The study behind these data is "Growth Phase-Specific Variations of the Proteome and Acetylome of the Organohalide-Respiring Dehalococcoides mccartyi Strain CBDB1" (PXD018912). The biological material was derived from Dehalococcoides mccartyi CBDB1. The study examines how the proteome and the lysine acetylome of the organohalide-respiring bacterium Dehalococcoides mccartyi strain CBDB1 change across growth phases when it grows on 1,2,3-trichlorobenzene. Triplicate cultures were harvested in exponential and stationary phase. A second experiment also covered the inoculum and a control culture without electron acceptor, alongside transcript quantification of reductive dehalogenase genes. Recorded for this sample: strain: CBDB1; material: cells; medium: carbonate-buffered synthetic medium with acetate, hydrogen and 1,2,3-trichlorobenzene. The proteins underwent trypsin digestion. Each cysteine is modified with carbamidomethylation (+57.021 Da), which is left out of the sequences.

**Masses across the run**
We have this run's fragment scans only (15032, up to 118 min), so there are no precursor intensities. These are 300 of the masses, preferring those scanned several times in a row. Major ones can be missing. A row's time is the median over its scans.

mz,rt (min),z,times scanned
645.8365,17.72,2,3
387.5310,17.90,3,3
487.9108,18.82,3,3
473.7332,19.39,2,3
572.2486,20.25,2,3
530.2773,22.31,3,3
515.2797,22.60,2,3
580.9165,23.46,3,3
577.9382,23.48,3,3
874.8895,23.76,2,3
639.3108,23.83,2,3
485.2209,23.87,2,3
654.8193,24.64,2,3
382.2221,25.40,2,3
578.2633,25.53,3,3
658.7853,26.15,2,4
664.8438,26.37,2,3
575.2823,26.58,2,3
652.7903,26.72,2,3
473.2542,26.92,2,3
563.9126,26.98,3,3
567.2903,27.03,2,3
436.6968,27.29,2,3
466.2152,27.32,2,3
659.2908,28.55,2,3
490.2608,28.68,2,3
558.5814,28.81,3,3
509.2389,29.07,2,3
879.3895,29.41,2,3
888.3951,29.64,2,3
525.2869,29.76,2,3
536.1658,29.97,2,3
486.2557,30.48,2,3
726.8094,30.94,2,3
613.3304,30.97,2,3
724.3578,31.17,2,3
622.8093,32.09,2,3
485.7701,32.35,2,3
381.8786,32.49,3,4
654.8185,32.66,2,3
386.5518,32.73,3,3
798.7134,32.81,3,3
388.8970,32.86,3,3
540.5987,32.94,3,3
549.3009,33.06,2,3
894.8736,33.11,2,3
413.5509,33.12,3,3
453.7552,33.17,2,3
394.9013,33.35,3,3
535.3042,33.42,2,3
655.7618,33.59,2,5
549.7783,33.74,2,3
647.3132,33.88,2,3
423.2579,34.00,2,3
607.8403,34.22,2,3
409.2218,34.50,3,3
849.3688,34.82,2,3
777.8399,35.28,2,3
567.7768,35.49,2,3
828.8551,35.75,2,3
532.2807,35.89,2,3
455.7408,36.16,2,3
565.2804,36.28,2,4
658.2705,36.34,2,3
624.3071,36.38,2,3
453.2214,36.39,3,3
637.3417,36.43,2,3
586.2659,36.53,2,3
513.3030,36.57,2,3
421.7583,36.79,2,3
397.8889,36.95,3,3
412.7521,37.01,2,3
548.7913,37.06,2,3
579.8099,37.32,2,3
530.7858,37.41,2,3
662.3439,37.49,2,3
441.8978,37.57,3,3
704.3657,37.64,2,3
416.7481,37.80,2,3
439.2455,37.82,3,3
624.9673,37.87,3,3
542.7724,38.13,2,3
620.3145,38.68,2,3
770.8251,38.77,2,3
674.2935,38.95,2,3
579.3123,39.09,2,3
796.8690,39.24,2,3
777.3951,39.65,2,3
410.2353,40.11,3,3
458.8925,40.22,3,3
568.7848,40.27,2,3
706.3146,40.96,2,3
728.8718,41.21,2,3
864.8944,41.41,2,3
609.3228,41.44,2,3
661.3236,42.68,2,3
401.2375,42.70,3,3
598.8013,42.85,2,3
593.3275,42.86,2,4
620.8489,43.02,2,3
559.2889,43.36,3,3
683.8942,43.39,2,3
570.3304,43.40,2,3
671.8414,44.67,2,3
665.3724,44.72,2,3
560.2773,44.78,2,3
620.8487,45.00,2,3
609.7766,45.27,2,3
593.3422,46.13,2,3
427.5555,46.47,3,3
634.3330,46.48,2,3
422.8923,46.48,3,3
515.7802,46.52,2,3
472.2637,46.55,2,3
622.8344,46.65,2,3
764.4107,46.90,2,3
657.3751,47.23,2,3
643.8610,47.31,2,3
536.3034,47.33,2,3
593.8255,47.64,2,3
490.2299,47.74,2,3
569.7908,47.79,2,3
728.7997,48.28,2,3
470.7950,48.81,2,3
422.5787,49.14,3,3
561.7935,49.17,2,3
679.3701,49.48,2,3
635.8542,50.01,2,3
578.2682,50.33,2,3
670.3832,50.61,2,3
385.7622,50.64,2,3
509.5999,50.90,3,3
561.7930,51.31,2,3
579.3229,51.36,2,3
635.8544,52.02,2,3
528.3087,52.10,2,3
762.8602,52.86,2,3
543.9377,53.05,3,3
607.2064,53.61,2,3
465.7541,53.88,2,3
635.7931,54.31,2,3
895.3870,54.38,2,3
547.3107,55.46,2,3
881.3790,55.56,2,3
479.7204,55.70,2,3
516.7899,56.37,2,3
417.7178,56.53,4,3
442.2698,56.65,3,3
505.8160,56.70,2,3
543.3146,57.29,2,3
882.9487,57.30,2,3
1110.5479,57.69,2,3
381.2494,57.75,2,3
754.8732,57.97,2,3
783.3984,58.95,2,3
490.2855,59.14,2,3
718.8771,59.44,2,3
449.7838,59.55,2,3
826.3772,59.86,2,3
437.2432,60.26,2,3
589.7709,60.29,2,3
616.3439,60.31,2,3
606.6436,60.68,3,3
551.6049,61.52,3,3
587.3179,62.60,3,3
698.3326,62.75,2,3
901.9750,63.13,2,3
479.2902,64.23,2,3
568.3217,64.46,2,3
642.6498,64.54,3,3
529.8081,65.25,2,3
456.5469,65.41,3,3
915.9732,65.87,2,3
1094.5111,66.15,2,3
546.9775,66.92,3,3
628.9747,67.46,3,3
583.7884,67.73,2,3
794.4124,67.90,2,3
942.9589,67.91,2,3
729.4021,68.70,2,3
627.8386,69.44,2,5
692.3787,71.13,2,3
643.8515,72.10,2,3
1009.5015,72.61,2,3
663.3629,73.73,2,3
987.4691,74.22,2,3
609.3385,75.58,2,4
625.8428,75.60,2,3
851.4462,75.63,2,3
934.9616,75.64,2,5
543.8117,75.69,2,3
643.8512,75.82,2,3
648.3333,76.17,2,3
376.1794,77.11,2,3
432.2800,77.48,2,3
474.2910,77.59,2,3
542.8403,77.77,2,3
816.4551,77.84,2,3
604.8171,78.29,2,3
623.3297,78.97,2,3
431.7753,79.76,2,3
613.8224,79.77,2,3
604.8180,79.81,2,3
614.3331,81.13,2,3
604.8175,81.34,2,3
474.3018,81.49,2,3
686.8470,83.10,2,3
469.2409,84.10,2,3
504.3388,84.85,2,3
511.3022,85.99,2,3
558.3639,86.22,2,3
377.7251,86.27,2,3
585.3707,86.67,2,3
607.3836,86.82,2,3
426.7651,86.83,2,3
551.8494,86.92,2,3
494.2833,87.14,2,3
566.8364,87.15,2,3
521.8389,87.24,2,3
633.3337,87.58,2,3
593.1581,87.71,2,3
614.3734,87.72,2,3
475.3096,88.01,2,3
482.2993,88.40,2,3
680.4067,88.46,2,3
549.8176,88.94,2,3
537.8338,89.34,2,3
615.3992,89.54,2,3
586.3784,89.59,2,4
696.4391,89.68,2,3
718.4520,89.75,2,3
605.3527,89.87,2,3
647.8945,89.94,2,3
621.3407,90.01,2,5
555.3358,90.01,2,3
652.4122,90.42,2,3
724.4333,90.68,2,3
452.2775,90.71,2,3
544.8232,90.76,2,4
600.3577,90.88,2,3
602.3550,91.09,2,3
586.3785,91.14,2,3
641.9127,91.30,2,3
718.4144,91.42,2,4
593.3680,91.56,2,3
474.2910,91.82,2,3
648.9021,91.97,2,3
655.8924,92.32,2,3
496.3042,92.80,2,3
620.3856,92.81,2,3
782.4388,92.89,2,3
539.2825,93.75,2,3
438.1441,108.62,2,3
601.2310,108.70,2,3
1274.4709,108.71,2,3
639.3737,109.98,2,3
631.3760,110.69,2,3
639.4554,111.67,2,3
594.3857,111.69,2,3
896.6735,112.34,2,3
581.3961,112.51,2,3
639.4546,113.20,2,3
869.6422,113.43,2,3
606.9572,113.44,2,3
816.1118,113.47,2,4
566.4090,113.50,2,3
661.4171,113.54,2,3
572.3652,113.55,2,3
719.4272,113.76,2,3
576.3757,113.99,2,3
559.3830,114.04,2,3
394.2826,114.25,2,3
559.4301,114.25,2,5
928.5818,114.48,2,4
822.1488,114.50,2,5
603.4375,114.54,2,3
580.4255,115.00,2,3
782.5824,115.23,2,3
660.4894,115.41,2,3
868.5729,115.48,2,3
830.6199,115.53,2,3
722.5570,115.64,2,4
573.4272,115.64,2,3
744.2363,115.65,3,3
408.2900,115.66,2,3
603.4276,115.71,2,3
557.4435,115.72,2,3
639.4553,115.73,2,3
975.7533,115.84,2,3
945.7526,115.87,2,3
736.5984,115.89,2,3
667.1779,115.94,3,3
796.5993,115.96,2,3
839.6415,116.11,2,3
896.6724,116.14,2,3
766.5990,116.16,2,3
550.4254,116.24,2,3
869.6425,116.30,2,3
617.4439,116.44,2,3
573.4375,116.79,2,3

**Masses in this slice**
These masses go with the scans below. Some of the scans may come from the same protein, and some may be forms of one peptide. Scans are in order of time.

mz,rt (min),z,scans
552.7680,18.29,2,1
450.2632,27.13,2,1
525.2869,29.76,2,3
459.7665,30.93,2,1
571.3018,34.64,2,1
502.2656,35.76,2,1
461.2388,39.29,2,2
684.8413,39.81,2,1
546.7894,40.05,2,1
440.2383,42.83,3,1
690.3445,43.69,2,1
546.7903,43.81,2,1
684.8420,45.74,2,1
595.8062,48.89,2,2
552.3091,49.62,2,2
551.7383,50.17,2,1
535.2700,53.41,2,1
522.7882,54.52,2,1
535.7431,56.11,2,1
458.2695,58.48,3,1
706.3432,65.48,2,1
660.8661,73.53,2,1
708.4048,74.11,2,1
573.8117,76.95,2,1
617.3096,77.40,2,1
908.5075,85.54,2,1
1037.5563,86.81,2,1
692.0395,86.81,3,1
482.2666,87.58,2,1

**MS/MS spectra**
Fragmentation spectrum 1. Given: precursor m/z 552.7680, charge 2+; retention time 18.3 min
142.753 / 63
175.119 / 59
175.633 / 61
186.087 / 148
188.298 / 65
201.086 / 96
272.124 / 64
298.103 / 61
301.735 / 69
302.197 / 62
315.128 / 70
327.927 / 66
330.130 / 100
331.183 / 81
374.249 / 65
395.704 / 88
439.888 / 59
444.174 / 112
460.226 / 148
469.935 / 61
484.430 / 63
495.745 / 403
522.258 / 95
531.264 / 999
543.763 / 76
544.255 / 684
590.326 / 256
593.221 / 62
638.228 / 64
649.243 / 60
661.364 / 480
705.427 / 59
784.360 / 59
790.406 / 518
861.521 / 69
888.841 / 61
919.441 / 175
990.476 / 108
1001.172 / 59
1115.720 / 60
Rank 1: NAETIGSAEGR
P(correct): 45%
Protein: Beta-ketoadipate enol-lactone hydrolase (C1G87_1090, A0A328EKC4), if the peptide is right
Fragment assignments: 175.12 -> y1, 186.09 -> b2, 201.09 -> int. AE, 298.10 -> b3-NH3, 315.13 -> b3, 395.70 -> y8(2+), 460.23 -> y9(2+), 495.75 -> y10(2+), 543.76 -> p-H2O(2+), 544.26 -> p-NH3(2+), 790.41 -> y8, 919.44 -> y9, 990.48 -> y10

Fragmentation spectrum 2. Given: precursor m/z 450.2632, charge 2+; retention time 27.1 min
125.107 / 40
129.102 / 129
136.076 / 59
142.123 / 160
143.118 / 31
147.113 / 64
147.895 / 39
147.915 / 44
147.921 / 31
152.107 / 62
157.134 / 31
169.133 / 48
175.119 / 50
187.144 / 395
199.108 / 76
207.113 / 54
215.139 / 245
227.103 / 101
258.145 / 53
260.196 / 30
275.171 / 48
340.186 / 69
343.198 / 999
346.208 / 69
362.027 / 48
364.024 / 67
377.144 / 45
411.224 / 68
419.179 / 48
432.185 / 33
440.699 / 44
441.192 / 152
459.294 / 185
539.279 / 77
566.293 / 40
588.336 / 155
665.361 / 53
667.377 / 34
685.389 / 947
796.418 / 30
Rank 1: LTPELAQK
P(correct): 99%
Protein: Adenosylhomocysteinase (ahcY, A0A328EQ80)
Fragment assignments: 129.10 -> y1-H2O, 147.11 -> y1, 187.14 -> a2, 199.11 -> int. TP, 215.14 -> b2, 227.10 -> int. PE, 258.15 -> y2-NH3, 275.17 -> y2, 340.19 -> int. PEL, 343.20 -> y6(2+), 346.21 -> y3, 411.22 -> int. PELA, 459.29 -> y4, 539.28 -> int. PELAQ, 588.34 -> y5, 667.38 -> y6-H2O, 685.39 -> y6

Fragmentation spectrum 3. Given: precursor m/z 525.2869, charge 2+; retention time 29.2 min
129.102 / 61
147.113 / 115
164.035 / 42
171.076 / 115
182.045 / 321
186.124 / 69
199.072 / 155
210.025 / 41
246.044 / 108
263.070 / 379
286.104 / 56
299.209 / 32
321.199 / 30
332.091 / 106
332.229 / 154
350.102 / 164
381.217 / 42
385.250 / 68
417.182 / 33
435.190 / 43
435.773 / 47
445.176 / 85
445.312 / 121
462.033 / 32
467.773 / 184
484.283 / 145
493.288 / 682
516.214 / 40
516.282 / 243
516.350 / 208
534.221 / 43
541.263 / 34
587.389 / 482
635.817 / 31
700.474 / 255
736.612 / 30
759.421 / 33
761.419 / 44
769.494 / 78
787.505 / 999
Rank 1: DM[+15.9949]SLAALGKK
P(correct): 99%
Protein: Adenosylhomocysteinase (ahcY, A0A328EQ80)
Fragment assignments: 129.10 -> y1-H2O, 147.11 -> y1, 186.12 -> int. GK, 199.07 -> b2-CH4SO, 263.07 -> b2, 286.10 -> b3-CH4SO, 299.21 -> int. LGK, 332.09 -> b3-H2O, 332.23 -> y3, 350.10 -> b3, 385.25 -> y8-H2O(2+), 435.77 -> y9-CH4SO(2+), 445.18 -> b4-H2O, 445.31 -> y4, 467.77 -> y9(2+), 493.29 -> p-CH4SO(2+), 516.21 -> b5-H2O, 516.28 -> p-H2O(2+), 516.35 -> y5, 534.22 -> b5, 541.26 -> b6-CH4SO, 587.39 -> y6, 700.47 -> y7, 769.49 -> y8-H2O, 787.51 -> y8

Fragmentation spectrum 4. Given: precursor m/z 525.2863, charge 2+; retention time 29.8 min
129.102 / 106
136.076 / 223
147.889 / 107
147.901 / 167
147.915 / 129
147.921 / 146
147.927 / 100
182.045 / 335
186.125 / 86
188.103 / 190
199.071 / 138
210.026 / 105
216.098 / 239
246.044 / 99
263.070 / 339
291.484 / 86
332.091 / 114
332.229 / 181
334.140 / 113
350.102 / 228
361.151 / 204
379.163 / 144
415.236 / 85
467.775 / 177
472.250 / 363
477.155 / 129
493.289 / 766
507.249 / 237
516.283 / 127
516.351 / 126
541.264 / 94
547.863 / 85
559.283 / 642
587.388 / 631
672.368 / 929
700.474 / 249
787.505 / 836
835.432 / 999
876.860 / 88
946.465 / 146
Same precursor as scan 3. Recurring here: scan 3's b2, b3, y3, y5, y6, y7, y8 and y9(2+).
Rank 1: DM[+15.9949]SLAALGKK
P(correct): 99%
Protein: Adenosylhomocysteinase (ahcY, A0A328EQ80)
Fragment assignments: 129.10 -> y1-H2O, 199.07 -> b2-CH4SO, 263.07 -> b2, 332.09 -> b3-H2O, 332.23 -> y3, 350.10 -> b3, 467.78 -> y9(2+), 493.29 -> p-CH4SO(2+), 516.28 -> p-H2O(2+), 516.35 -> y5, 541.26 -> b6-CH4SO, 587.39 -> y6, 700.47 -> y7, 787.51 -> y8

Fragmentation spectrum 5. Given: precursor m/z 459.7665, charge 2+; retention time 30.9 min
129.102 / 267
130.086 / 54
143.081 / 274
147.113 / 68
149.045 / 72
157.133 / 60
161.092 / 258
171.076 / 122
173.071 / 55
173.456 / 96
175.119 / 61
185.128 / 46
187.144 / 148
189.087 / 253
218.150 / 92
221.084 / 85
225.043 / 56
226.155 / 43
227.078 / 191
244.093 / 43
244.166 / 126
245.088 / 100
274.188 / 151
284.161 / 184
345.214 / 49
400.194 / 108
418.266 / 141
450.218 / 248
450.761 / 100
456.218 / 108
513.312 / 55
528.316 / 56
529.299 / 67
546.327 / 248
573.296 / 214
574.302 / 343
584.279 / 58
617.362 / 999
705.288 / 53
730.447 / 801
Rank 1: STLAQSLAK
P(correct): 99%
Protein: Adenosylhomocysteinase (ahcY, A0A328EQ80)
Fragment assignments: 129.10 -> y1-H2O, 130.09 -> y1-NH3, 147.11 -> y1, 157.13 -> int. LA-CO, 161.09 -> a2, 171.08 -> b2-H2O, 185.13 -> int. LA, 189.09 -> b2, 218.15 -> y2, 284.16 -> b3-H2O, 418.27 -> y4, 450.76 -> p-H2O(2+), 528.32 -> y5-H2O, 529.30 -> y5-NH3, 546.33 -> y5, 617.36 -> y6, 730.45 -> y7

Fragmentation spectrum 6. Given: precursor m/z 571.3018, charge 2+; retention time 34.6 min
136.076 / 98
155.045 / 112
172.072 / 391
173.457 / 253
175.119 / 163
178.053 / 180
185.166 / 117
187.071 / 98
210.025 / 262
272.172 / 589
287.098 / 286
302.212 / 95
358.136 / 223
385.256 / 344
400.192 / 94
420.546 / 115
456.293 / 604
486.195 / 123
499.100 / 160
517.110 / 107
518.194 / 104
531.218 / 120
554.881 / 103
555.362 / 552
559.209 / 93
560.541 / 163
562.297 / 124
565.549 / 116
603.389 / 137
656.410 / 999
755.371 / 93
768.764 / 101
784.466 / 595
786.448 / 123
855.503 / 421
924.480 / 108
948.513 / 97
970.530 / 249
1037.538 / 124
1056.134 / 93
Rank 1: NGDAQTVALPR
P(correct): 99%
Protein: DegV family protein (cbdbA1004, A0A916KMM1)
Fragment assignments: 155.05 -> b2-NH3, 172.07 -> b2, 175.12 -> y1, 187.07 -> int. DA, 272.17 -> y2, 287.10 -> b3, 358.14 -> b4, 385.26 -> y3, 456.29 -> y4, 486.20 -> b5, 555.36 -> y5, 562.30 -> p-H2O(2+), 656.41 -> y6, 784.47 -> y7, 855.50 -> y8, 970.53 -> y9

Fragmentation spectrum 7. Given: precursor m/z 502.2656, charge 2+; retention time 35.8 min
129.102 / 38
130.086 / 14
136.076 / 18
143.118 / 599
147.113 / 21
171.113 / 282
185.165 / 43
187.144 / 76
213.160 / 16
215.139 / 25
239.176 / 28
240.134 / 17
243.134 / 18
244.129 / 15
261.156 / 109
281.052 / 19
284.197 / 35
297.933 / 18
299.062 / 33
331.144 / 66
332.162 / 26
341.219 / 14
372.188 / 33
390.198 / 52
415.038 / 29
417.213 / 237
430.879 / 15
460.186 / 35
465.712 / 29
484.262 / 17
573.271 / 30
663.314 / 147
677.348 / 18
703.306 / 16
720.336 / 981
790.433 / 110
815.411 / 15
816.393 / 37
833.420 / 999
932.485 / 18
Rank 1: AVIGCLENK
P(correct): 99%
Protein: Magnesium and cobalt transport protein (Dm11a5_0364, A0A142V8P2)
Fragment assignments: 129.10 -> y1-H2O, 130.09 -> y1-NH3, 143.12 -> a2, 147.11 -> y1, 171.11 -> b2, 185.17 -> int. VI-CO, 213.16 -> int. VI, 215.14 -> int. LE-CO, 243.13 -> int. LE, 244.13 -> y2-NH3, 261.16 -> y2, 284.20 -> b3, 331.14 -> int. IGC, 332.16 -> y5(2+), 341.22 -> b4, 372.19 -> y3-H2O, 390.20 -> y3, 417.21 -> y7(2+), 460.19 -> int. GCLE, 663.31 -> y5, 703.31 -> y6-NH3, 720.34 -> y6, 815.41 -> y7-H2O, 816.39 -> y7-NH3, 833.42 -> y7, 932.49 -> y8

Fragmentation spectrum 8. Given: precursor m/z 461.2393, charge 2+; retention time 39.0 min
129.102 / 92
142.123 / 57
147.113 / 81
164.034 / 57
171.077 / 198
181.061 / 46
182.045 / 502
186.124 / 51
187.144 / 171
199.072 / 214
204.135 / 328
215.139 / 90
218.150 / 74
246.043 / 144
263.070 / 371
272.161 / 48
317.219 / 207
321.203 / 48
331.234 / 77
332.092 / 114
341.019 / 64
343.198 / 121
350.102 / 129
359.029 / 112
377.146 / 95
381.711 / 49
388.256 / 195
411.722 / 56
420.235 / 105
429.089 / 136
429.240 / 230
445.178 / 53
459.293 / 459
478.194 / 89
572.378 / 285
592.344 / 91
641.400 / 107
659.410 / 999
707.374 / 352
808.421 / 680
Compared with scan 4, this peptide measures about 128.09 Da lighter. The peaks in common include that scan's b2 and b3. Moved by the same mass: scan 4's y3 to 204.14 (y2 here), y5 to 388.26 (y4 here), y6 to 459.29 (y5 here), y7 to 572.38 (y6 here), y8 to 659.41 (y7 here).
Rank 1: DM[+15.9949]SLAALGK
P(correct): 99%
Protein: Adenosylhomocysteinase (ahcY, A0A328EQ80)
Fragment assignments: 129.10 -> y1-H2O, 147.11 -> y1, 186.12 -> y2-H2O, 199.07 -> b2-CH4SO, 204.14 -> y2, 263.07 -> b2, 272.16 -> int. SLA, 317.22 -> y3, 321.20 -> y7-H2O(2+), 332.09 -> b3-H2O, 343.20 -> int. SLAA, 350.10 -> b3, 388.26 -> y4, 429.24 -> p-CH4SO(2+), 445.18 -> b4-H2O, 459.29 -> y5, 572.38 -> y6, 641.40 -> y7-H2O, 659.41 -> y7
Probably mixed in: ITDNFIAK, 2+, precursor 461.26. Ions: 215.14 -> b2, 218.15 -> y2, 331.23 -> y3, 592.34 -> y5, 707.37 -> y6, 808.42 -> y7

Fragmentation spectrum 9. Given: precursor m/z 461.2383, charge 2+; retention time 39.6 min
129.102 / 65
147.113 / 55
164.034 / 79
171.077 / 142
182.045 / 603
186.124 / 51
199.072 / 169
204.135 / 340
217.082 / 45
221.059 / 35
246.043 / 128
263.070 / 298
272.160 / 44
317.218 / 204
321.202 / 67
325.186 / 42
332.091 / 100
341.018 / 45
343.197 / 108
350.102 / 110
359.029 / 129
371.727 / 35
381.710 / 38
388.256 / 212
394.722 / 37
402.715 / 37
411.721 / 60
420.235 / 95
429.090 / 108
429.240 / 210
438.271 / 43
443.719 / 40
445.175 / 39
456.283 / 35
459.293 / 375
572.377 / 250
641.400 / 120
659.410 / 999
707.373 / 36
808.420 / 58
Same precursor as scan 8. Shared peaks include that scan's b3, y1, y2, y3, y4, y5, y6 and y7.
Rank 1: DM[+15.9949]SLAALGK
P(correct): 99%
Protein: Adenosylhomocysteinase (ahcY, A0A328EQ80)
Fragment assignments: 129.10 -> y1-H2O, 147.11 -> y1, 186.12 -> y2-H2O, 199.07 -> b2-CH4SO, 204.14 -> y2, 263.07 -> b2, 272.16 -> int. SLA, 317.22 -> y3, 321.20 -> y7-H2O(2+), 332.09 -> b3-H2O, 343.20 -> int. SLAA, 350.10 -> b3, 388.26 -> y4, 394.72 -> y8-H2O(2+), 429.24 -> p-CH4SO(2+), 445.18 -> b4-H2O, 459.29 -> y5, 572.38 -> y6, 641.40 -> y7-H2O, 659.41 -> y7

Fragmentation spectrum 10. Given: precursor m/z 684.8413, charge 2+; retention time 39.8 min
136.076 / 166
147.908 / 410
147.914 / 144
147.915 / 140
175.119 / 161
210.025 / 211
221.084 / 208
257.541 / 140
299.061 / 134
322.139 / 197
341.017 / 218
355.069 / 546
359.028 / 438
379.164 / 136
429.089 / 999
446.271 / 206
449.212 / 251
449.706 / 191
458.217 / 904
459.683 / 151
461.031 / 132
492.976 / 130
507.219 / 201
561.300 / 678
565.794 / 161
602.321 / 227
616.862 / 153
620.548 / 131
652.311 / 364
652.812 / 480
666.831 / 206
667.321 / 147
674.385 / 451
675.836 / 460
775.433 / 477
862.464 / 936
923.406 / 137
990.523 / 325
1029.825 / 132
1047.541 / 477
Rank 1: YGTGQSTLDGITR
P(correct): 99%
Protein: Adenosylhomocysteinase (ahcY, A0A328EQ80)
Fragment assignments: 136.08 -> imm. Y, 175.12 -> y1, 322.14 -> b3, 379.16 -> b4, 446.27 -> y4, 507.22 -> b5, 561.30 -> y5, 565.79 -> y11-H2O(2+), 674.39 -> y6, 675.84 -> p-H2O(2+), 775.43 -> y7, 862.46 -> y8, 923.41 -> b9, 990.52 -> y9, 1047.54 -> y10

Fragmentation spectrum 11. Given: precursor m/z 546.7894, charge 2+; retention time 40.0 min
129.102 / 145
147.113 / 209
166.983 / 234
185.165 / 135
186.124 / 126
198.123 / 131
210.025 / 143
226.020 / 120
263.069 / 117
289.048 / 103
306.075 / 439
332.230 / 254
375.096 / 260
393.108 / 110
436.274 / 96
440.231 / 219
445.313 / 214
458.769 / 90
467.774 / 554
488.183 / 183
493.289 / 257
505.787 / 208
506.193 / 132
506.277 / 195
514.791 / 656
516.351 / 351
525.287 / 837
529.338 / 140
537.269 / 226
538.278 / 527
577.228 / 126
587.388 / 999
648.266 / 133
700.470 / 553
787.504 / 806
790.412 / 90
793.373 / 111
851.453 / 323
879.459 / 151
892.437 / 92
Against scan 3, this peptide measures about 43.01 Da heavier. Recurring here: scan 3's y1, y3, y4, y5, y6, y7, y8 and y9(2+). Moved by the same mass: scan 3's b2 to 306.08, b3 to 393.11, b5 to 577.23.
Rank 1: [+43.0058]-DM[+15.9949]SLAALGKK
P(correct): 85%
Protein: Adenosylhomocysteinase (ahcY, A0A328EQ80)
Fragment assignments: 129.10 -> y1-H2O, 147.11 -> y1, 186.12 -> int. GK, 306.08 -> b2, 332.23 -> y3, 375.10 -> b3-H2O, 393.11 -> b3, 445.31 -> y4, 458.77 -> y9-H2O(2+), 467.77 -> y9(2+), 488.18 -> b4-H2O, 506.19 -> b4, 514.79 -> p-CH4SO(2+), 516.35 -> y5, 538.28 -> p-NH3(2+), 577.23 -> b5, 587.39 -> y6, 648.27 -> b6, 700.47 -> y7, 787.50 -> y8

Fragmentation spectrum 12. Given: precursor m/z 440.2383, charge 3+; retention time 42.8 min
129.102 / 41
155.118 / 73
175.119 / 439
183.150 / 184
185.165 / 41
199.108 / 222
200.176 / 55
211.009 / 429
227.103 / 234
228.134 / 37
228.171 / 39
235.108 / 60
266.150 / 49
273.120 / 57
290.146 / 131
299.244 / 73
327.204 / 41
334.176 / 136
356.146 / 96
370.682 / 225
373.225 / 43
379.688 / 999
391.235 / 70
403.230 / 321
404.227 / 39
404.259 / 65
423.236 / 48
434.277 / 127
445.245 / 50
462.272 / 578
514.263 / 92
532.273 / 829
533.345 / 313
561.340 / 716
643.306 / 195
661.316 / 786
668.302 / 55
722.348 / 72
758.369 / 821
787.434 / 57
Rank 1: KVYAVPEEIDR
P(correct): 99%
Protein: Adenosylhomocysteinase (ahcY, A0A328EQ80)
Fragment assignments: 175.12 -> y1, 199.11 -> int. PE-CO, 200.18 -> a2, 227.10 -> int. PE, 228.17 -> b2, 235.11 -> int. YA, 273.12 -> y2-NH3, 290.15 -> y2, 334.18 -> int. VYA, 356.15 -> int. PEE, 370.68 -> y6-H2O(2+), 373.23 -> b3-H2O, 379.69 -> y6(2+), 391.24 -> b3, 403.23 -> y3, 434.28 -> a4, 445.25 -> b4-NH3, 462.27 -> b4, 514.26 -> y4-H2O, 532.27 -> y4, 533.35 -> a5, 561.34 -> b5, 643.31 -> y5-H2O, 661.32 -> y5, 758.37 -> y6, 787.43 -> b7

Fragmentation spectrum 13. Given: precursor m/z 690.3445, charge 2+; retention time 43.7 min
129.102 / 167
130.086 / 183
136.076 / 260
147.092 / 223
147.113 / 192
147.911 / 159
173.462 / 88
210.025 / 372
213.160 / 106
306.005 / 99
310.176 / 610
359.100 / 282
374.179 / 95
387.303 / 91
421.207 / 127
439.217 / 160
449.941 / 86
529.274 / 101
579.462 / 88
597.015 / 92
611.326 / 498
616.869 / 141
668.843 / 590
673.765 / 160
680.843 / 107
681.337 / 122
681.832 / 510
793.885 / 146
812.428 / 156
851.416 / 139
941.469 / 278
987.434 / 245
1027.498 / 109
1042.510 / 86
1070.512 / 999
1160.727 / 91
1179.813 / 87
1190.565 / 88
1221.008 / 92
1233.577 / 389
Rank 1: [+43.0058]-DTIRPSVEEYK
P(correct): 80%
Protein: Adenosylhomocysteinase (ahcY, A0A328EQ80), if the peptide is right
Fragment assignments: 129.10 -> y1-H2O, 130.09 -> y1-NH3, 136.08 -> imm. Y, 147.11 -> y1, 310.18 -> y2, 421.21 -> y3-H2O, 439.22 -> y3, 529.27 -> b4, 611.33 -> y10(2+), 681.34 -> p-H2O(2+), 681.83 -> p-NH3(2+), 812.43 -> b7, 851.42 -> y7, 941.47 -> b8, 1070.51 -> b9, 1233.58 -> b10

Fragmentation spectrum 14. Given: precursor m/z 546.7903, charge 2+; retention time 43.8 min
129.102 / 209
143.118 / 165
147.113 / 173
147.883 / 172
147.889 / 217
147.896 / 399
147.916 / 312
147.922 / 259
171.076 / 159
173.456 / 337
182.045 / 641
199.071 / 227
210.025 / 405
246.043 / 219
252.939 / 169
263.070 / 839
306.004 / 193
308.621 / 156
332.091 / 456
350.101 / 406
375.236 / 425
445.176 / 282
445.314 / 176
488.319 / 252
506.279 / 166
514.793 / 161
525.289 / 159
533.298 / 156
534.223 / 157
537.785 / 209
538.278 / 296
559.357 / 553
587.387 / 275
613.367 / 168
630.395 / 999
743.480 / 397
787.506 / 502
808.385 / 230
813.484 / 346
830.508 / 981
Relative to scan 3, the neutral mass is about 43.01 Da heavier. Recurring here: scan 3's b2, b3, b5 and y1. Moved by the same mass: that scan's y3 to 375.24, y4 to 488.32, y5 to 559.36, y6 to 630.40, y7 to 743.48.
Rank 1: DM[+15.9949]SLAALGK[+43.0058]K
P(correct): 90%
Protein: Adenosylhomocysteinase (ahcY, A0A328EQ80)
Fragment assignments: 129.10 -> y1-H2O, 147.11 -> y1, 199.07 -> b2-CH4SO, 263.07 -> b2, 332.09 -> b3-H2O, 350.10 -> b3, 375.24 -> y3, 445.18 -> b4-H2O, 488.32 -> y4, 514.79 -> p-CH4SO(2+), 534.22 -> b5, 537.79 -> p-H2O(2+), 538.28 -> p-NH3(2+), 559.36 -> y5, 613.37 -> y6-NH3, 630.40 -> y6, 743.48 -> y7, 813.48 -> y8-NH3, 830.51 -> y8

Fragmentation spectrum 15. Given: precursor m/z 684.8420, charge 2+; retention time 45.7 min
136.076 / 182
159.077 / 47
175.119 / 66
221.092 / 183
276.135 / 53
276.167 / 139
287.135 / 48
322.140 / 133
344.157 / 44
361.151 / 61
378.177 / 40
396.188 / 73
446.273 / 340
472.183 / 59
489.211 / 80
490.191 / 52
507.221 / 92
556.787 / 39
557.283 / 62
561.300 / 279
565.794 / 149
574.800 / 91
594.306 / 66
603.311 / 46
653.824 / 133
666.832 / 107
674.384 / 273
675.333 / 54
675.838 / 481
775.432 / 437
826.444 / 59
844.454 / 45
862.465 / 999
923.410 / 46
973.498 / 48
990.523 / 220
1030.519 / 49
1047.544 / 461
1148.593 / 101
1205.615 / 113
Same precursor as scan 10, but 6 min later. Shared peaks include that scan's y1, y4, y5, y6, y7, y8, y9 and y10.
Rank 1: YGTGQSTLDGITR
P(correct): 99%
Protein: Adenosylhomocysteinase (ahcY, A0A328EQ80)
Fragment assignments: 136.08 -> imm. Y, 159.08 -> int. GT, 175.12 -> y1, 221.09 -> b2, 276.17 -> y2, 287.14 -> int. TGQ, 322.14 -> b3, 344.16 -> int. GTGQ, 361.15 -> b4-H2O, 446.27 -> y4, 489.21 -> b5-H2O, 490.19 -> b5-NH3, 507.22 -> b5, 561.30 -> y5, 565.79 -> y11-H2O(2+), 574.80 -> y11(2+), 594.31 -> y12-H2O(2+), 603.31 -> y12(2+), 674.38 -> y6, 675.84 -> p-H2O(2+), 775.43 -> y7, 844.45 -> y8-H2O, 862.47 -> y8, 923.41 -> b9, 973.50 -> y9-NH3, 990.52 -> y9, 1030.52 -> y10-NH3, 1047.54 -> y10, 1148.59 -> y11, 1205.62 -> y12

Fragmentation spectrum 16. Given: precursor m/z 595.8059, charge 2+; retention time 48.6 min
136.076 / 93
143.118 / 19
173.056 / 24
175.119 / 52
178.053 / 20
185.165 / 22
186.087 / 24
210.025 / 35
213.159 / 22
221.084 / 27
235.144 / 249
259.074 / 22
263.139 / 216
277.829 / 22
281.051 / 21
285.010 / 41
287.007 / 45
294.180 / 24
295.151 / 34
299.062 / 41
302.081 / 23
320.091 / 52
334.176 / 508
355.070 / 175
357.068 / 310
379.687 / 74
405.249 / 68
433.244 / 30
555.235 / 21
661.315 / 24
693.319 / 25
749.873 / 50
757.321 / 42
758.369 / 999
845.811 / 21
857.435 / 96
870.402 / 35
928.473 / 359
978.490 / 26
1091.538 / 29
Against scan 12, this peptide measures about 128.10 Da lighter. Recurring here: that scan's y1, y5, y6 and y6(2+). Shifted by that mass: that scan's b3 to 263.14 (b2 here), b4 to 334.18 (b3 here), b5 to 433.24 (b4 here).
Rank 1: VYAVPEEIDR
P(correct): 99%
Protein: Adenosylhomocysteinase (ahcY, A0A328EQ80)
Fragment assignments: 136.08 -> imm. Y, 175.12 -> y1, 235.14 -> a2, 263.14 -> b2, 334.18 -> b3, 379.69 -> y6(2+), 405.25 -> a4, 433.24 -> b4, 661.32 -> y5, 758.37 -> y6, 857.44 -> y7, 928.47 -> y8, 1091.54 -> y9

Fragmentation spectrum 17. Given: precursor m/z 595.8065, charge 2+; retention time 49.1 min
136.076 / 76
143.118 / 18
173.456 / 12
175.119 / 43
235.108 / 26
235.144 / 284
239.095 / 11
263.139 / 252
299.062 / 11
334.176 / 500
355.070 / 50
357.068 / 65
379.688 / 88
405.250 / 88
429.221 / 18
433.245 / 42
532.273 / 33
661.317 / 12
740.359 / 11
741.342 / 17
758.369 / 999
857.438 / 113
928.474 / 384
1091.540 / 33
The same precursor as scan 16. Recurring here: that scan's b4, y1, y5, y6, y6(2+), y7, y8 and y9.
Rank 1: VYAVPEEIDR
P(correct): 99%
Protein: Adenosylhomocysteinase (ahcY, A0A328EQ80)
Fragment assignments: 136.08 -> imm. Y, 175.12 -> y1, 235.11 -> int. YA, 235.14 -> a2, 263.14 -> b2, 334.18 -> b3, 379.69 -> y6(2+), 405.25 -> a4, 429.22 -> y7(2+), 433.25 -> b4, 532.27 -> y4, 661.32 -> y5, 740.36 -> y6-H2O, 741.34 -> y6-NH3, 758.37 -> y6, 857.44 -> y7, 928.47 -> y8, 1091.54 -> y9

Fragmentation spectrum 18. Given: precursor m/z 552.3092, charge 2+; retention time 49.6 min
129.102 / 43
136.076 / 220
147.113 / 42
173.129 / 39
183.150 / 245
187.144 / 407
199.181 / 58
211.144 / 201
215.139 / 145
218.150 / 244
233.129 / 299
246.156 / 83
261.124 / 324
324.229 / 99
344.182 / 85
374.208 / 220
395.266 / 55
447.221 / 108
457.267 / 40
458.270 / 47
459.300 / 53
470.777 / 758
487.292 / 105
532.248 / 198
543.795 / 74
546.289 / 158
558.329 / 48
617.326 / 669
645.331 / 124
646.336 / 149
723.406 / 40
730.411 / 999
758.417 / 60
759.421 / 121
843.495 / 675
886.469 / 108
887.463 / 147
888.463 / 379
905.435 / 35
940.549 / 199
Rank 1: YPIIAVNDAK
P(correct): 99%
Protein: Adenosylhomocysteinase (ahcY, A0A328EQ80)
Fragment assignments: 129.10 -> y1-H2O, 136.08 -> imm. Y, 147.11 -> y1, 183.15 -> int. PI-CO, 211.14 -> int. PI, 218.15 -> y2, 233.13 -> a2, 261.12 -> b2, 324.23 -> int. PII, 374.21 -> b3, 395.27 -> int. PIIA, 447.22 -> y4, 459.30 -> a4, 470.78 -> y9(2+), 487.29 -> b4, 543.80 -> p-NH3(2+), 546.29 -> y5, 558.33 -> b5, 617.33 -> y6, 730.41 -> y7, 843.50 -> y8, 886.47 -> b8, 940.55 -> y9
Probably mixed in: TIELLGNDAR, 2+, precursor 551.30. Ions: 215.14 -> b2, 246.16 -> y2, 344.18 -> b3, 457.27 -> b4, 532.25 -> y5, 645.33 -> y6, 758.42 -> y7, 887.46 -> y8

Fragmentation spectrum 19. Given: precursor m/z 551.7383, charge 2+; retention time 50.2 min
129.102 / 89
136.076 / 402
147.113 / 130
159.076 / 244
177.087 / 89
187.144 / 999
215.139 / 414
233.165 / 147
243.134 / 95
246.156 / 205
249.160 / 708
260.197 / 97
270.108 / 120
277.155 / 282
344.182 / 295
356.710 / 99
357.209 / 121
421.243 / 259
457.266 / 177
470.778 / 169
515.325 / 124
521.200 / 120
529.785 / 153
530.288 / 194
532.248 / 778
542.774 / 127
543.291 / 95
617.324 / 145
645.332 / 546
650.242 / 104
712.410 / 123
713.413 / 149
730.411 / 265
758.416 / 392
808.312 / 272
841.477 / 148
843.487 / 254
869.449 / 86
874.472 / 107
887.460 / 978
Rank 1: YLSSW[+31.9898]QEGT
P(correct): 35%
Protein: Adenosylhomocysteinase (ahcY, A0A328EQ80), if the peptide is right
Fragment assignments: 136.08 -> imm. Y, 159.08 -> y2-H2O, 177.09 -> y2, 249.16 -> a2, 277.16 -> b2, 808.31 -> y7-H2O

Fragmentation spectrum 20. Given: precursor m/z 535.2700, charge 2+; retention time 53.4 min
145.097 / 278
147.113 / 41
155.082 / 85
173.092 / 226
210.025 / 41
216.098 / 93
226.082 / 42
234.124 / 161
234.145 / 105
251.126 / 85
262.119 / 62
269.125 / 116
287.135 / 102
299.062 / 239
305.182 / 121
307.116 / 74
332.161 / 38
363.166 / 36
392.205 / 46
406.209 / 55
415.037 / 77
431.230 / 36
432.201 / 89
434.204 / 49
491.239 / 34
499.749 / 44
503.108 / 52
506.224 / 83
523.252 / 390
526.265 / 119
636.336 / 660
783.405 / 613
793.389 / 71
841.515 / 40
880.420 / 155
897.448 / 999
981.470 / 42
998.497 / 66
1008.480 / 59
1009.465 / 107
Rank 1: ATNFLW[+31.9898]ASK
P(correct): 90%
Protein: Adenosylhomocysteinase (ahcY, A0A328EQ80)
Fragment assignments: 145.10 -> a2, 147.11 -> y1, 155.08 -> b2-H2O, 173.09 -> b2, 216.10 -> int. TN, 234.12 -> int. NF-CO, 234.15 -> y2, 262.12 -> int. NF, 269.13 -> b3-H2O, 287.14 -> b3, 305.18 -> y3, 332.16 -> int. LW[+31.9898], 363.17 -> int. TNF, 392.21 -> y6(2+), 406.21 -> a4, 434.20 -> b4, 491.24 -> y8-NH3(2+), 499.75 -> y8(2+), 506.22 -> y4-NH3, 523.25 -> y4, 526.27 -> p-H2O(2+), 636.34 -> y5, 783.41 -> y6, 880.42 -> y7-NH3, 897.45 -> y7, 981.47 -> y8-NH3, 998.50 -> y8

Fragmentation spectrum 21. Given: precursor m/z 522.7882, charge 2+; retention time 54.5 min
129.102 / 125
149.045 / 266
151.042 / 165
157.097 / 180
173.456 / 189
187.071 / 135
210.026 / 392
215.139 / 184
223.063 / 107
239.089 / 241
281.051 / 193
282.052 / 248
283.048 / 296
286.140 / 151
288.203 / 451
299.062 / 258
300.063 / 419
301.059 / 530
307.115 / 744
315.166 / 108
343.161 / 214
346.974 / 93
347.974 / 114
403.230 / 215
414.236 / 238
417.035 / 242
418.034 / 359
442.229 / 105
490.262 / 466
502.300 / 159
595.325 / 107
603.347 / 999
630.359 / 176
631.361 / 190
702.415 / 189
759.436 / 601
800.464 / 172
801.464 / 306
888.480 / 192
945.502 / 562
Rank 1: VGEGVISDLR
P(correct): 99%
Protein: ABC-transporter, ATPase and permease component (cbdbA1612, A0A916KNB7)
Fragment assignments: 129.10 -> a2, 157.10 -> b2, 187.07 -> int. GE, 286.14 -> b3, 288.20 -> y2, 315.17 -> a4, 343.16 -> b4, 403.23 -> y3, 414.24 -> a5, 442.23 -> b5, 490.26 -> y4, 603.35 -> y5, 702.42 -> y6, 759.44 -> y7, 888.48 -> y8, 945.50 -> y9

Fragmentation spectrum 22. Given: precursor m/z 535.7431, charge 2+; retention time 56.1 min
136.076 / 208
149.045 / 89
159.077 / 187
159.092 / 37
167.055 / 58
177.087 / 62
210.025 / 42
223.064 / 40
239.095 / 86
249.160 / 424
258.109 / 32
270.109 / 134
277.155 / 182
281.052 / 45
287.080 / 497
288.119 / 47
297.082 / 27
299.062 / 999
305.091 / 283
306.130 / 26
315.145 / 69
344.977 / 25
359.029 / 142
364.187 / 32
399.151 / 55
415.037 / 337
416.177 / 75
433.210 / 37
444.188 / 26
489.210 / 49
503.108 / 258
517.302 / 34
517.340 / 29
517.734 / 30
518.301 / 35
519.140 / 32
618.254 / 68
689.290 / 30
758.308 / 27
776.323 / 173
Rank 1: YLSSWQEGT
P(correct): 99%
Protein: Adenosylhomocysteinase (ahcY, A0A328EQ80)
Fragment assignments: 136.08 -> imm. Y, 159.08 -> y2-H2O, 159.09 -> imm. W, 177.09 -> y2, 249.16 -> a2, 277.16 -> b2, 288.12 -> y3-H2O, 306.13 -> y3, 364.19 -> b3, 416.18 -> y4-H2O, 433.21 -> b4-H2O, 444.19 -> int. WQE, 489.21 -> int. SSWQ, 689.29 -> y6-H2O, 776.32 -> y7-H2O

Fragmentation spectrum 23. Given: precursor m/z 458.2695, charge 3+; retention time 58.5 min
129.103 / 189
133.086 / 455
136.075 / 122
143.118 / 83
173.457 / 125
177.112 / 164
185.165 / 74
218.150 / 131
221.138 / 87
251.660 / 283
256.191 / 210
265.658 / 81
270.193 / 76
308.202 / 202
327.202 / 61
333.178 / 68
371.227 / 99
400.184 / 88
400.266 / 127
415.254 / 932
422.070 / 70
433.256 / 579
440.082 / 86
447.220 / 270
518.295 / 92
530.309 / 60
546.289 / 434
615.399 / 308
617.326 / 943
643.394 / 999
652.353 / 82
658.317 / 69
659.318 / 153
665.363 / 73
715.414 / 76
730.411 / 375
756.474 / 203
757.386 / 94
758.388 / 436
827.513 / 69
Compared with scan 18, the neutral mass is about 269.18 Da heavier. The peaks in common include scan 18's y2, y4, y5, y6 and y7. Shifted by that mass: scan 18's b2 to 530.31 (b4 here), b3 to 643.39 (b5 here), b4 to 756.47 (b6 here), b5 to 827.51 (b7 here).
Rank 1: LRYPIIAVNDAK
P(correct): 99%
Protein: Adenosylhomocysteinase (ahcY, A0A328EQ80)
Fragment assignments: 129.10 -> y1-H2O, 136.08 -> imm. Y, 218.15 -> y2, 265.66 -> b4(2+), 270.19 -> b2, 333.18 -> y3, 400.18 -> int. AVND, 433.26 -> b3, 447.22 -> y4, 530.31 -> b4, 546.29 -> y5, 615.40 -> a5, 617.33 -> y6, 643.39 -> b5, 730.41 -> y7, 756.47 -> b6, 827.51 -> b7

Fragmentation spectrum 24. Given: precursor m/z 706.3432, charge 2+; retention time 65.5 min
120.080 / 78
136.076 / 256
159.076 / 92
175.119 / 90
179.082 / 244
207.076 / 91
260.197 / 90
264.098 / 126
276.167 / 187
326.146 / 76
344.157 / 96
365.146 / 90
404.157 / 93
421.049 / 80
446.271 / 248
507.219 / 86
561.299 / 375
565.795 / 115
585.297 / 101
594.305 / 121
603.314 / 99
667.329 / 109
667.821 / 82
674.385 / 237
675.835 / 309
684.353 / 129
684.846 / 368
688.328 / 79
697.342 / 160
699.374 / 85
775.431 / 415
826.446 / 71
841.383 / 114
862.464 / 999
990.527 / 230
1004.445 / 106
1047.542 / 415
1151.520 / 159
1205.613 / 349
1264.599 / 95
Compared with scan 15, the neutral mass is about 43.00 Da heavier. Recurring here: scan 15's y5, y6, y7, y8, y9, y10, y12 and y12(2+). Shifted by that mass: that scan's b2 to 264.10, b3 to 365.15.
Rank 1: [+43.0058]-YGTGQSTLDGITR
P(correct): 85%
Protein: Adenosylhomocysteinase (ahcY, A0A328EQ80)
Fragment assignments: 136.08 -> imm. Y, 159.08 -> int. GT, 175.12 -> y1, 179.08 -> a1, 207.08 -> b1, 264.10 -> b2, 276.17 -> y2, 344.16 -> int. GTGQ, 365.15 -> b3, 404.16 -> b4-H2O, 446.27 -> y4, 561.30 -> y5, 565.80 -> y11-H2O(2+), 594.31 -> y12-H2O(2+), 603.31 -> y12(2+), 674.39 -> y6, 697.34 -> p-H2O(2+), 775.43 -> y7, 862.46 -> y8, 990.53 -> y9, 1047.54 -> y10, 1205.61 -> y12

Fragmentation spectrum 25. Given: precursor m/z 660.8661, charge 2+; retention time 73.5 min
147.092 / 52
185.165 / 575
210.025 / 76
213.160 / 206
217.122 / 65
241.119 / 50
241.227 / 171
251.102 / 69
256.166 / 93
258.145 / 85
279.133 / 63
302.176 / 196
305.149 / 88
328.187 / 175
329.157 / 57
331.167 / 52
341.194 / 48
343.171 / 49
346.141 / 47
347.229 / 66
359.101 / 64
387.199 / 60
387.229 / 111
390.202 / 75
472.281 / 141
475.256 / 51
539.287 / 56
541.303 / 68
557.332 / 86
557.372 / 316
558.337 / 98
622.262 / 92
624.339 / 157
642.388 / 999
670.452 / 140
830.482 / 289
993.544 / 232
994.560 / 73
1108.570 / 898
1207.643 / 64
Rank 1: LVDYCLPITVK
P(correct): 99%
Protein: Magnesium and cobalt transport protein (Dm11a5_0364, A0A142V8P2)
Fragment assignments: 185.17 -> a2, 213.16 -> b2, 328.19 -> b3, 347.23 -> y3, 557.37 -> y5, 670.45 -> y6, 830.48 -> y7, 993.54 -> y8, 1108.57 -> y9, 1207.64 -> y10

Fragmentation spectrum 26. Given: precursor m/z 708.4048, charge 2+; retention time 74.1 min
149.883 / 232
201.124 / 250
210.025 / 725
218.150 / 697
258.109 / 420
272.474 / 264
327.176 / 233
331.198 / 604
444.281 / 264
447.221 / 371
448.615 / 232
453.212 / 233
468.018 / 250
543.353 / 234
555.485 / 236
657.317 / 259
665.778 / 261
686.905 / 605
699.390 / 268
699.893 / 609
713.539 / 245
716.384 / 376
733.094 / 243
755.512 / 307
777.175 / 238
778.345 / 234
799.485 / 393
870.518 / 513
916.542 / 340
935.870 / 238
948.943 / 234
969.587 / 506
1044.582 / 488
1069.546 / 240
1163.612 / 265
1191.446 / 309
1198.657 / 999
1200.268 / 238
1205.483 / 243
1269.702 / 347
Rank 1: no reliable match

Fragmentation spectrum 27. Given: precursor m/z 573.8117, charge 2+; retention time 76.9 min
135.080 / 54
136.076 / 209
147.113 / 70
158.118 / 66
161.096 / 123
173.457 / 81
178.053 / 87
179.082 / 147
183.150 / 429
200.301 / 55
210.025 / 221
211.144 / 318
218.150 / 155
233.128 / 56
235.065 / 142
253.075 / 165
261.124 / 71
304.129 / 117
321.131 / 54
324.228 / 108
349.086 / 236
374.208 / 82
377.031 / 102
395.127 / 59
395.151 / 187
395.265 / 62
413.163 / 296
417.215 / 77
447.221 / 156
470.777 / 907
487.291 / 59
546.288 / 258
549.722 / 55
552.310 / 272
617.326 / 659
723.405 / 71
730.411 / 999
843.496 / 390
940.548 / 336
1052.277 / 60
Compared with scan 18, the neutral mass is about 43.00 Da heavier. Shared peaks include that scan's y2, y4, y5, y6, y7, y8, y9 and y9(2+). Moved by the same mass: scan 18's b2 to 304.13, b3 to 417.22.
Rank 1: [+43.0058]-YPIIAVNDAK
P(correct): 85%
Protein: Adenosylhomocysteinase (ahcY, A0A328EQ80)
Fragment assignments: 136.08 -> imm. Y, 147.11 -> y1, 179.08 -> a1, 183.15 -> int. PI-CO, 211.14 -> int. PI, 218.15 -> y2, 304.13 -> b2, 324.23 -> int. PII, 395.27 -> int. PIIA, 417.22 -> b3, 447.22 -> y4, 470.78 -> y9(2+), 546.29 -> y5, 617.33 -> y6, 730.41 -> y7, 843.50 -> y8, 940.55 -> y9

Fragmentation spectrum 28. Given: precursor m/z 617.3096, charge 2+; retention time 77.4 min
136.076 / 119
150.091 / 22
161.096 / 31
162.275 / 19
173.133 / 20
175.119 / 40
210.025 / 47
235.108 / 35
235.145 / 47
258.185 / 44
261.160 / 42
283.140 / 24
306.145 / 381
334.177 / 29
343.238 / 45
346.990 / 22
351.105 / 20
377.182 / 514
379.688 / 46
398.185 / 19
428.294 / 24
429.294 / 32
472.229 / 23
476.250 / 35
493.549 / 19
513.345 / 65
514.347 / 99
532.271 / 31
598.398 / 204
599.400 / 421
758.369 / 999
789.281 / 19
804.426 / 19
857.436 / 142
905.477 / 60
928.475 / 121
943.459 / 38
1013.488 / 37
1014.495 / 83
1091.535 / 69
Relative to scan 17, the neutral mass is about 43.01 Da heavier. Shared peaks include scan 17's y1, y4, y6, y6(2+), y7, y8 and y9. Shifted by that mass: that scan's b2 to 306.15, b3 to 377.18, b4 to 476.25.
Rank 1: [+43.0058]-VYAVPEEIDR
P(correct): 85%
Protein: Adenosylhomocysteinase (ahcY, A0A328EQ80)
Fragment assignments: 136.08 -> imm. Y, 175.12 -> y1, 235.11 -> int. YA, 306.15 -> b2, 334.18 -> int. YAV, 377.18 -> b3, 379.69 -> y6(2+), 476.25 -> b4, 532.27 -> y4, 758.37 -> y6, 857.44 -> y7, 928.48 -> y8, 1091.54 -> y9

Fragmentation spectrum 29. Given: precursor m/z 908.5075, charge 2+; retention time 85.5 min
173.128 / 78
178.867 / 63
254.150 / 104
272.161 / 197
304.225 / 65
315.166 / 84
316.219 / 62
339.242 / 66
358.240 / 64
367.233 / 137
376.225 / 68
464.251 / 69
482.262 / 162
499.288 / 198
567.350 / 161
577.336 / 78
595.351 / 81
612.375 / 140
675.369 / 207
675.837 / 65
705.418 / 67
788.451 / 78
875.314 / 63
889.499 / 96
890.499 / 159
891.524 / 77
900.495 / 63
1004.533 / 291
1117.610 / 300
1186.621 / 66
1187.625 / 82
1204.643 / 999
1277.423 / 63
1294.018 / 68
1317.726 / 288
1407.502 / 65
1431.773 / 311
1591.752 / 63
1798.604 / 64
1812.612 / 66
Rank 1: LASLNISIDTLSAEQIK
P(correct): 99%
Protein: Adenosylhomocysteinase (ahcY, A0A328EQ80)
Fragment assignments: 254.15 -> b3-H2O, 272.16 -> b3, 315.17 -> int. SLN, 367.23 -> b4-H2O, 482.26 -> b5-NH3, 499.29 -> b5, 595.35 -> b6-NH3, 612.38 -> b6, 675.37 -> y6, 788.45 -> y7, 889.50 -> y8, 1004.53 -> y9, 1117.61 -> y10, 1187.63 -> y11-NH3, 1204.64 -> y11, 1317.73 -> y12, 1431.77 -> y13

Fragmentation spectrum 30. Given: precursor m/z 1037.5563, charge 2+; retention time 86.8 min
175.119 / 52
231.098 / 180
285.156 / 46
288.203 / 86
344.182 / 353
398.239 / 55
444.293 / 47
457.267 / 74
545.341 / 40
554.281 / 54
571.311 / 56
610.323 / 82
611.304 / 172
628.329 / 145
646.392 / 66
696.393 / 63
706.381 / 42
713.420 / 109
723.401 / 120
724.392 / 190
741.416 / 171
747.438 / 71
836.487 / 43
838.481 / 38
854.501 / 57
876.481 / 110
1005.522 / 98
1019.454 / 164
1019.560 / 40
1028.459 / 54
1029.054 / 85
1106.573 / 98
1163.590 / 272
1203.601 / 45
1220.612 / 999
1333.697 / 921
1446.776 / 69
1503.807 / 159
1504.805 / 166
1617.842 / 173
Rank 1: TELLNGILGGTEETTTGVIR
P(correct): 99%
Protein: Adenosylhomocysteinase (ahcY, A0A328EQ80)
Fragment assignments: 175.12 -> y1, 231.10 -> b2, 285.16 -> int. LNG, 288.20 -> y2, 344.18 -> b3, 398.24 -> int. LLNG, 444.29 -> y4, 457.27 -> b4, 545.34 -> y5, 554.28 -> b5-NH3, 571.31 -> b5, 610.32 -> b6-H2O, 611.30 -> b6-NH3, 628.33 -> b6, 646.39 -> y6, 713.42 -> a7, 723.40 -> b7-H2O, 724.39 -> b7-NH3, 741.42 -> b7, 747.44 -> y7, 836.49 -> b8-H2O, 854.50 -> b8, 876.48 -> y8, 1005.52 -> y9, 1029.05 -> p-NH3(2+), 1106.57 -> y10, 1163.59 -> y11, 1203.60 -> y12-NH3, 1220.61 -> y12, 1333.70 -> y13, 1446.78 -> y14, 1503.81 -> y15, 1504.81 -> y15 isotope, 1617.84 -> y16

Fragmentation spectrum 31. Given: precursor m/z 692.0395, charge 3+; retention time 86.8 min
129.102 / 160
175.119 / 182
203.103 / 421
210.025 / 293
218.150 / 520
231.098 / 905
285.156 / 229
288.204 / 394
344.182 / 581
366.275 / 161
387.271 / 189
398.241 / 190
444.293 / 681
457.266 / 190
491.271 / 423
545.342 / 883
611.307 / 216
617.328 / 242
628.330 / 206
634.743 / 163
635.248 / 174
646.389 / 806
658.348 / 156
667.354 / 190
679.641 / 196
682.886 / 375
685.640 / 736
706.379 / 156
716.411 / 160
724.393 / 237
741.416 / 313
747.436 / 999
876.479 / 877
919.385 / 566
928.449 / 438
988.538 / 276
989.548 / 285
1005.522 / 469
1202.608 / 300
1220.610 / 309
The same neutral mass as scan 30, in a different charge state and at about the same time. Shared peaks include that scan's y2, y4, y5, y6, y7, y8, y9 and y12.
Rank 1: TELLNGILGGTEETTTGVIR
P(correct): 99%
Protein: Adenosylhomocysteinase (ahcY, A0A328EQ80)
Fragment assignments: 175.12 -> y1, 203.10 -> a2, 231.10 -> b2, 285.16 -> int. LNG, 288.20 -> y2, 344.18 -> b3, 387.27 -> y3, 398.24 -> int. LLNG, 444.29 -> y4, 457.27 -> b4, 545.34 -> y5, 611.31 -> b6-NH3, 628.33 -> b6, 646.39 -> y6, 658.35 -> y13-H2O(2+), 667.35 -> y13(2+), 724.39 -> b7-NH3, 741.42 -> b7, 747.44 -> y7, 876.48 -> y8, 1005.52 -> y9, 1202.61 -> y12-H2O, 1220.61 -> y12

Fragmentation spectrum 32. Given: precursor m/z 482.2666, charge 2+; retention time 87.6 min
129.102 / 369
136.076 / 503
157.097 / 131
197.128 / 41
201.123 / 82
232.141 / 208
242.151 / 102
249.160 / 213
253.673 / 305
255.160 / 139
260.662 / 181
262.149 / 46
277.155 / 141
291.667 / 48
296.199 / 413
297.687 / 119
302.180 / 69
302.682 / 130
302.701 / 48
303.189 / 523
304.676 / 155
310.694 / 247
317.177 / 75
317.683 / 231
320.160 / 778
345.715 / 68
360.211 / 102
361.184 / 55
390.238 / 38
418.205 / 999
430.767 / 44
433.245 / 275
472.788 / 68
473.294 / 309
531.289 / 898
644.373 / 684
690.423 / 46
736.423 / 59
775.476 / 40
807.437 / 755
Rank 1: [+43.0058]-IYLLGEGR
P(correct): 90%
Protein: Adenosylhomocysteinase (ahcY, A0A328EQ80)
Fragment assignments: 129.10 -> a1, 136.08 -> imm. Y, 157.10 -> b1, 232.14 -> y2, 249.16 -> int. YL-CO, 277.16 -> int. YL, 320.16 -> b2, 361.18 -> y3, 390.24 -> int. YLL, 418.21 -> y4, 433.25 -> b3, 531.29 -> y5, 644.37 -> y6, 807.44 -> y7

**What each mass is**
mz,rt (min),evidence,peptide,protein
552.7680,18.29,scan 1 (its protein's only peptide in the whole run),NAETIGSAEGR (only a guess),"Beta-ketoadipate enol-lactone hydrolase (A0A328EKC4), if the peptide is right (rests on one peptide)"
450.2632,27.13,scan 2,LTPELAQK,ahcY
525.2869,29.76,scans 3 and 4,DM[+15.9949]SLAALGKK,ahcY
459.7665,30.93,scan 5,STLAQSLAK,ahcY
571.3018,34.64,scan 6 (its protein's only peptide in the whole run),NGDAQTVALPR,DegV family protein (A0A916KMM1) (rests on one peptide)
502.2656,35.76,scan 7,AVIGCLENK,Magnesium and cobalt transport protein (A0A142V8P2)
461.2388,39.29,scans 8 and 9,DM[+15.9949]SLAALGK,ahcY
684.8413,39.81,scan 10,YGTGQSTLDGITR,ahcY
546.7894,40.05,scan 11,[+43.0058]-DM[+15.9949]SLAALGKK,ahcY
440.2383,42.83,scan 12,KVYAVPEEIDR,ahcY
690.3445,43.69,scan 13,[+43.0058]-DTIRPSVEEYK (uncertain),"ahcY, if the peptide is right"
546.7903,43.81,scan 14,DM[+15.9949]SLAALGK[+43.0058]K,ahcY
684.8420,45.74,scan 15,YGTGQSTLDGITR,ahcY
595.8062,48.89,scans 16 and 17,VYAVPEEIDR,ahcY
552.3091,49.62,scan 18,YPIIAVNDAK,ahcY
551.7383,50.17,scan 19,YLSSW[+31.9898]QEGT (only a guess),"ahcY, if the peptide is right"
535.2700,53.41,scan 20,ATNFLW[+31.9898]ASK,ahcY
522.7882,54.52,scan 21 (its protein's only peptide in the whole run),VGEGVISDLR,"ABC-transporter, ATPase and permease component (A0A916KNB7) (rests on one peptide)"
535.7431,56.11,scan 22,YLSSWQEGT,ahcY
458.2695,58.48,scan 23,LRYPIIAVNDAK,ahcY
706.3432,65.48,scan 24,[+43.0058]-YGTGQSTLDGITR,ahcY
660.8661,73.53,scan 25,LVDYCLPITVK,Magnesium and cobalt transport protein (A0A142V8P2)
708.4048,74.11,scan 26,not assigned,-
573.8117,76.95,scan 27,[+43.0058]-YPIIAVNDAK,ahcY
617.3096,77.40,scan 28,[+43.0058]-VYAVPEEIDR,ahcY
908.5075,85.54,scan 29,LASLNISIDTLSAEQIK,ahcY
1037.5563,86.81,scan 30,TELLNGILGGTEETTTGVIR,ahcY
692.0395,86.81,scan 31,TELLNGILGGTEETTTGVIR,ahcY
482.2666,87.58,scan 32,[+43.0058]-IYLLGEGR,ahcY

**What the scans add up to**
- Scans 2, 3, 4, 5, 8, 9, 10, 11, 12, 14, 15, 16, 17, 18, 20, 22, 23, 24, 27, 28, 29, 30, 31 and 32: 14 peptides of Adenosylhomocysteinase (ahcY, A0A328EQ80). These scans cover residues 9-17, 110-117, 189-198, 319-338, 348-359, 368-389, 511-518, 557-567 and 574-599 of its 599 residues. Scans 13 and 19 may belong here too.
- Scans 7 and 25: 2 peptides of Magnesium and cobalt transport protein (Dm11a5_0364, A0A142V8P2). These scans cover residues 141-151 and 196-204 of its 316 residues.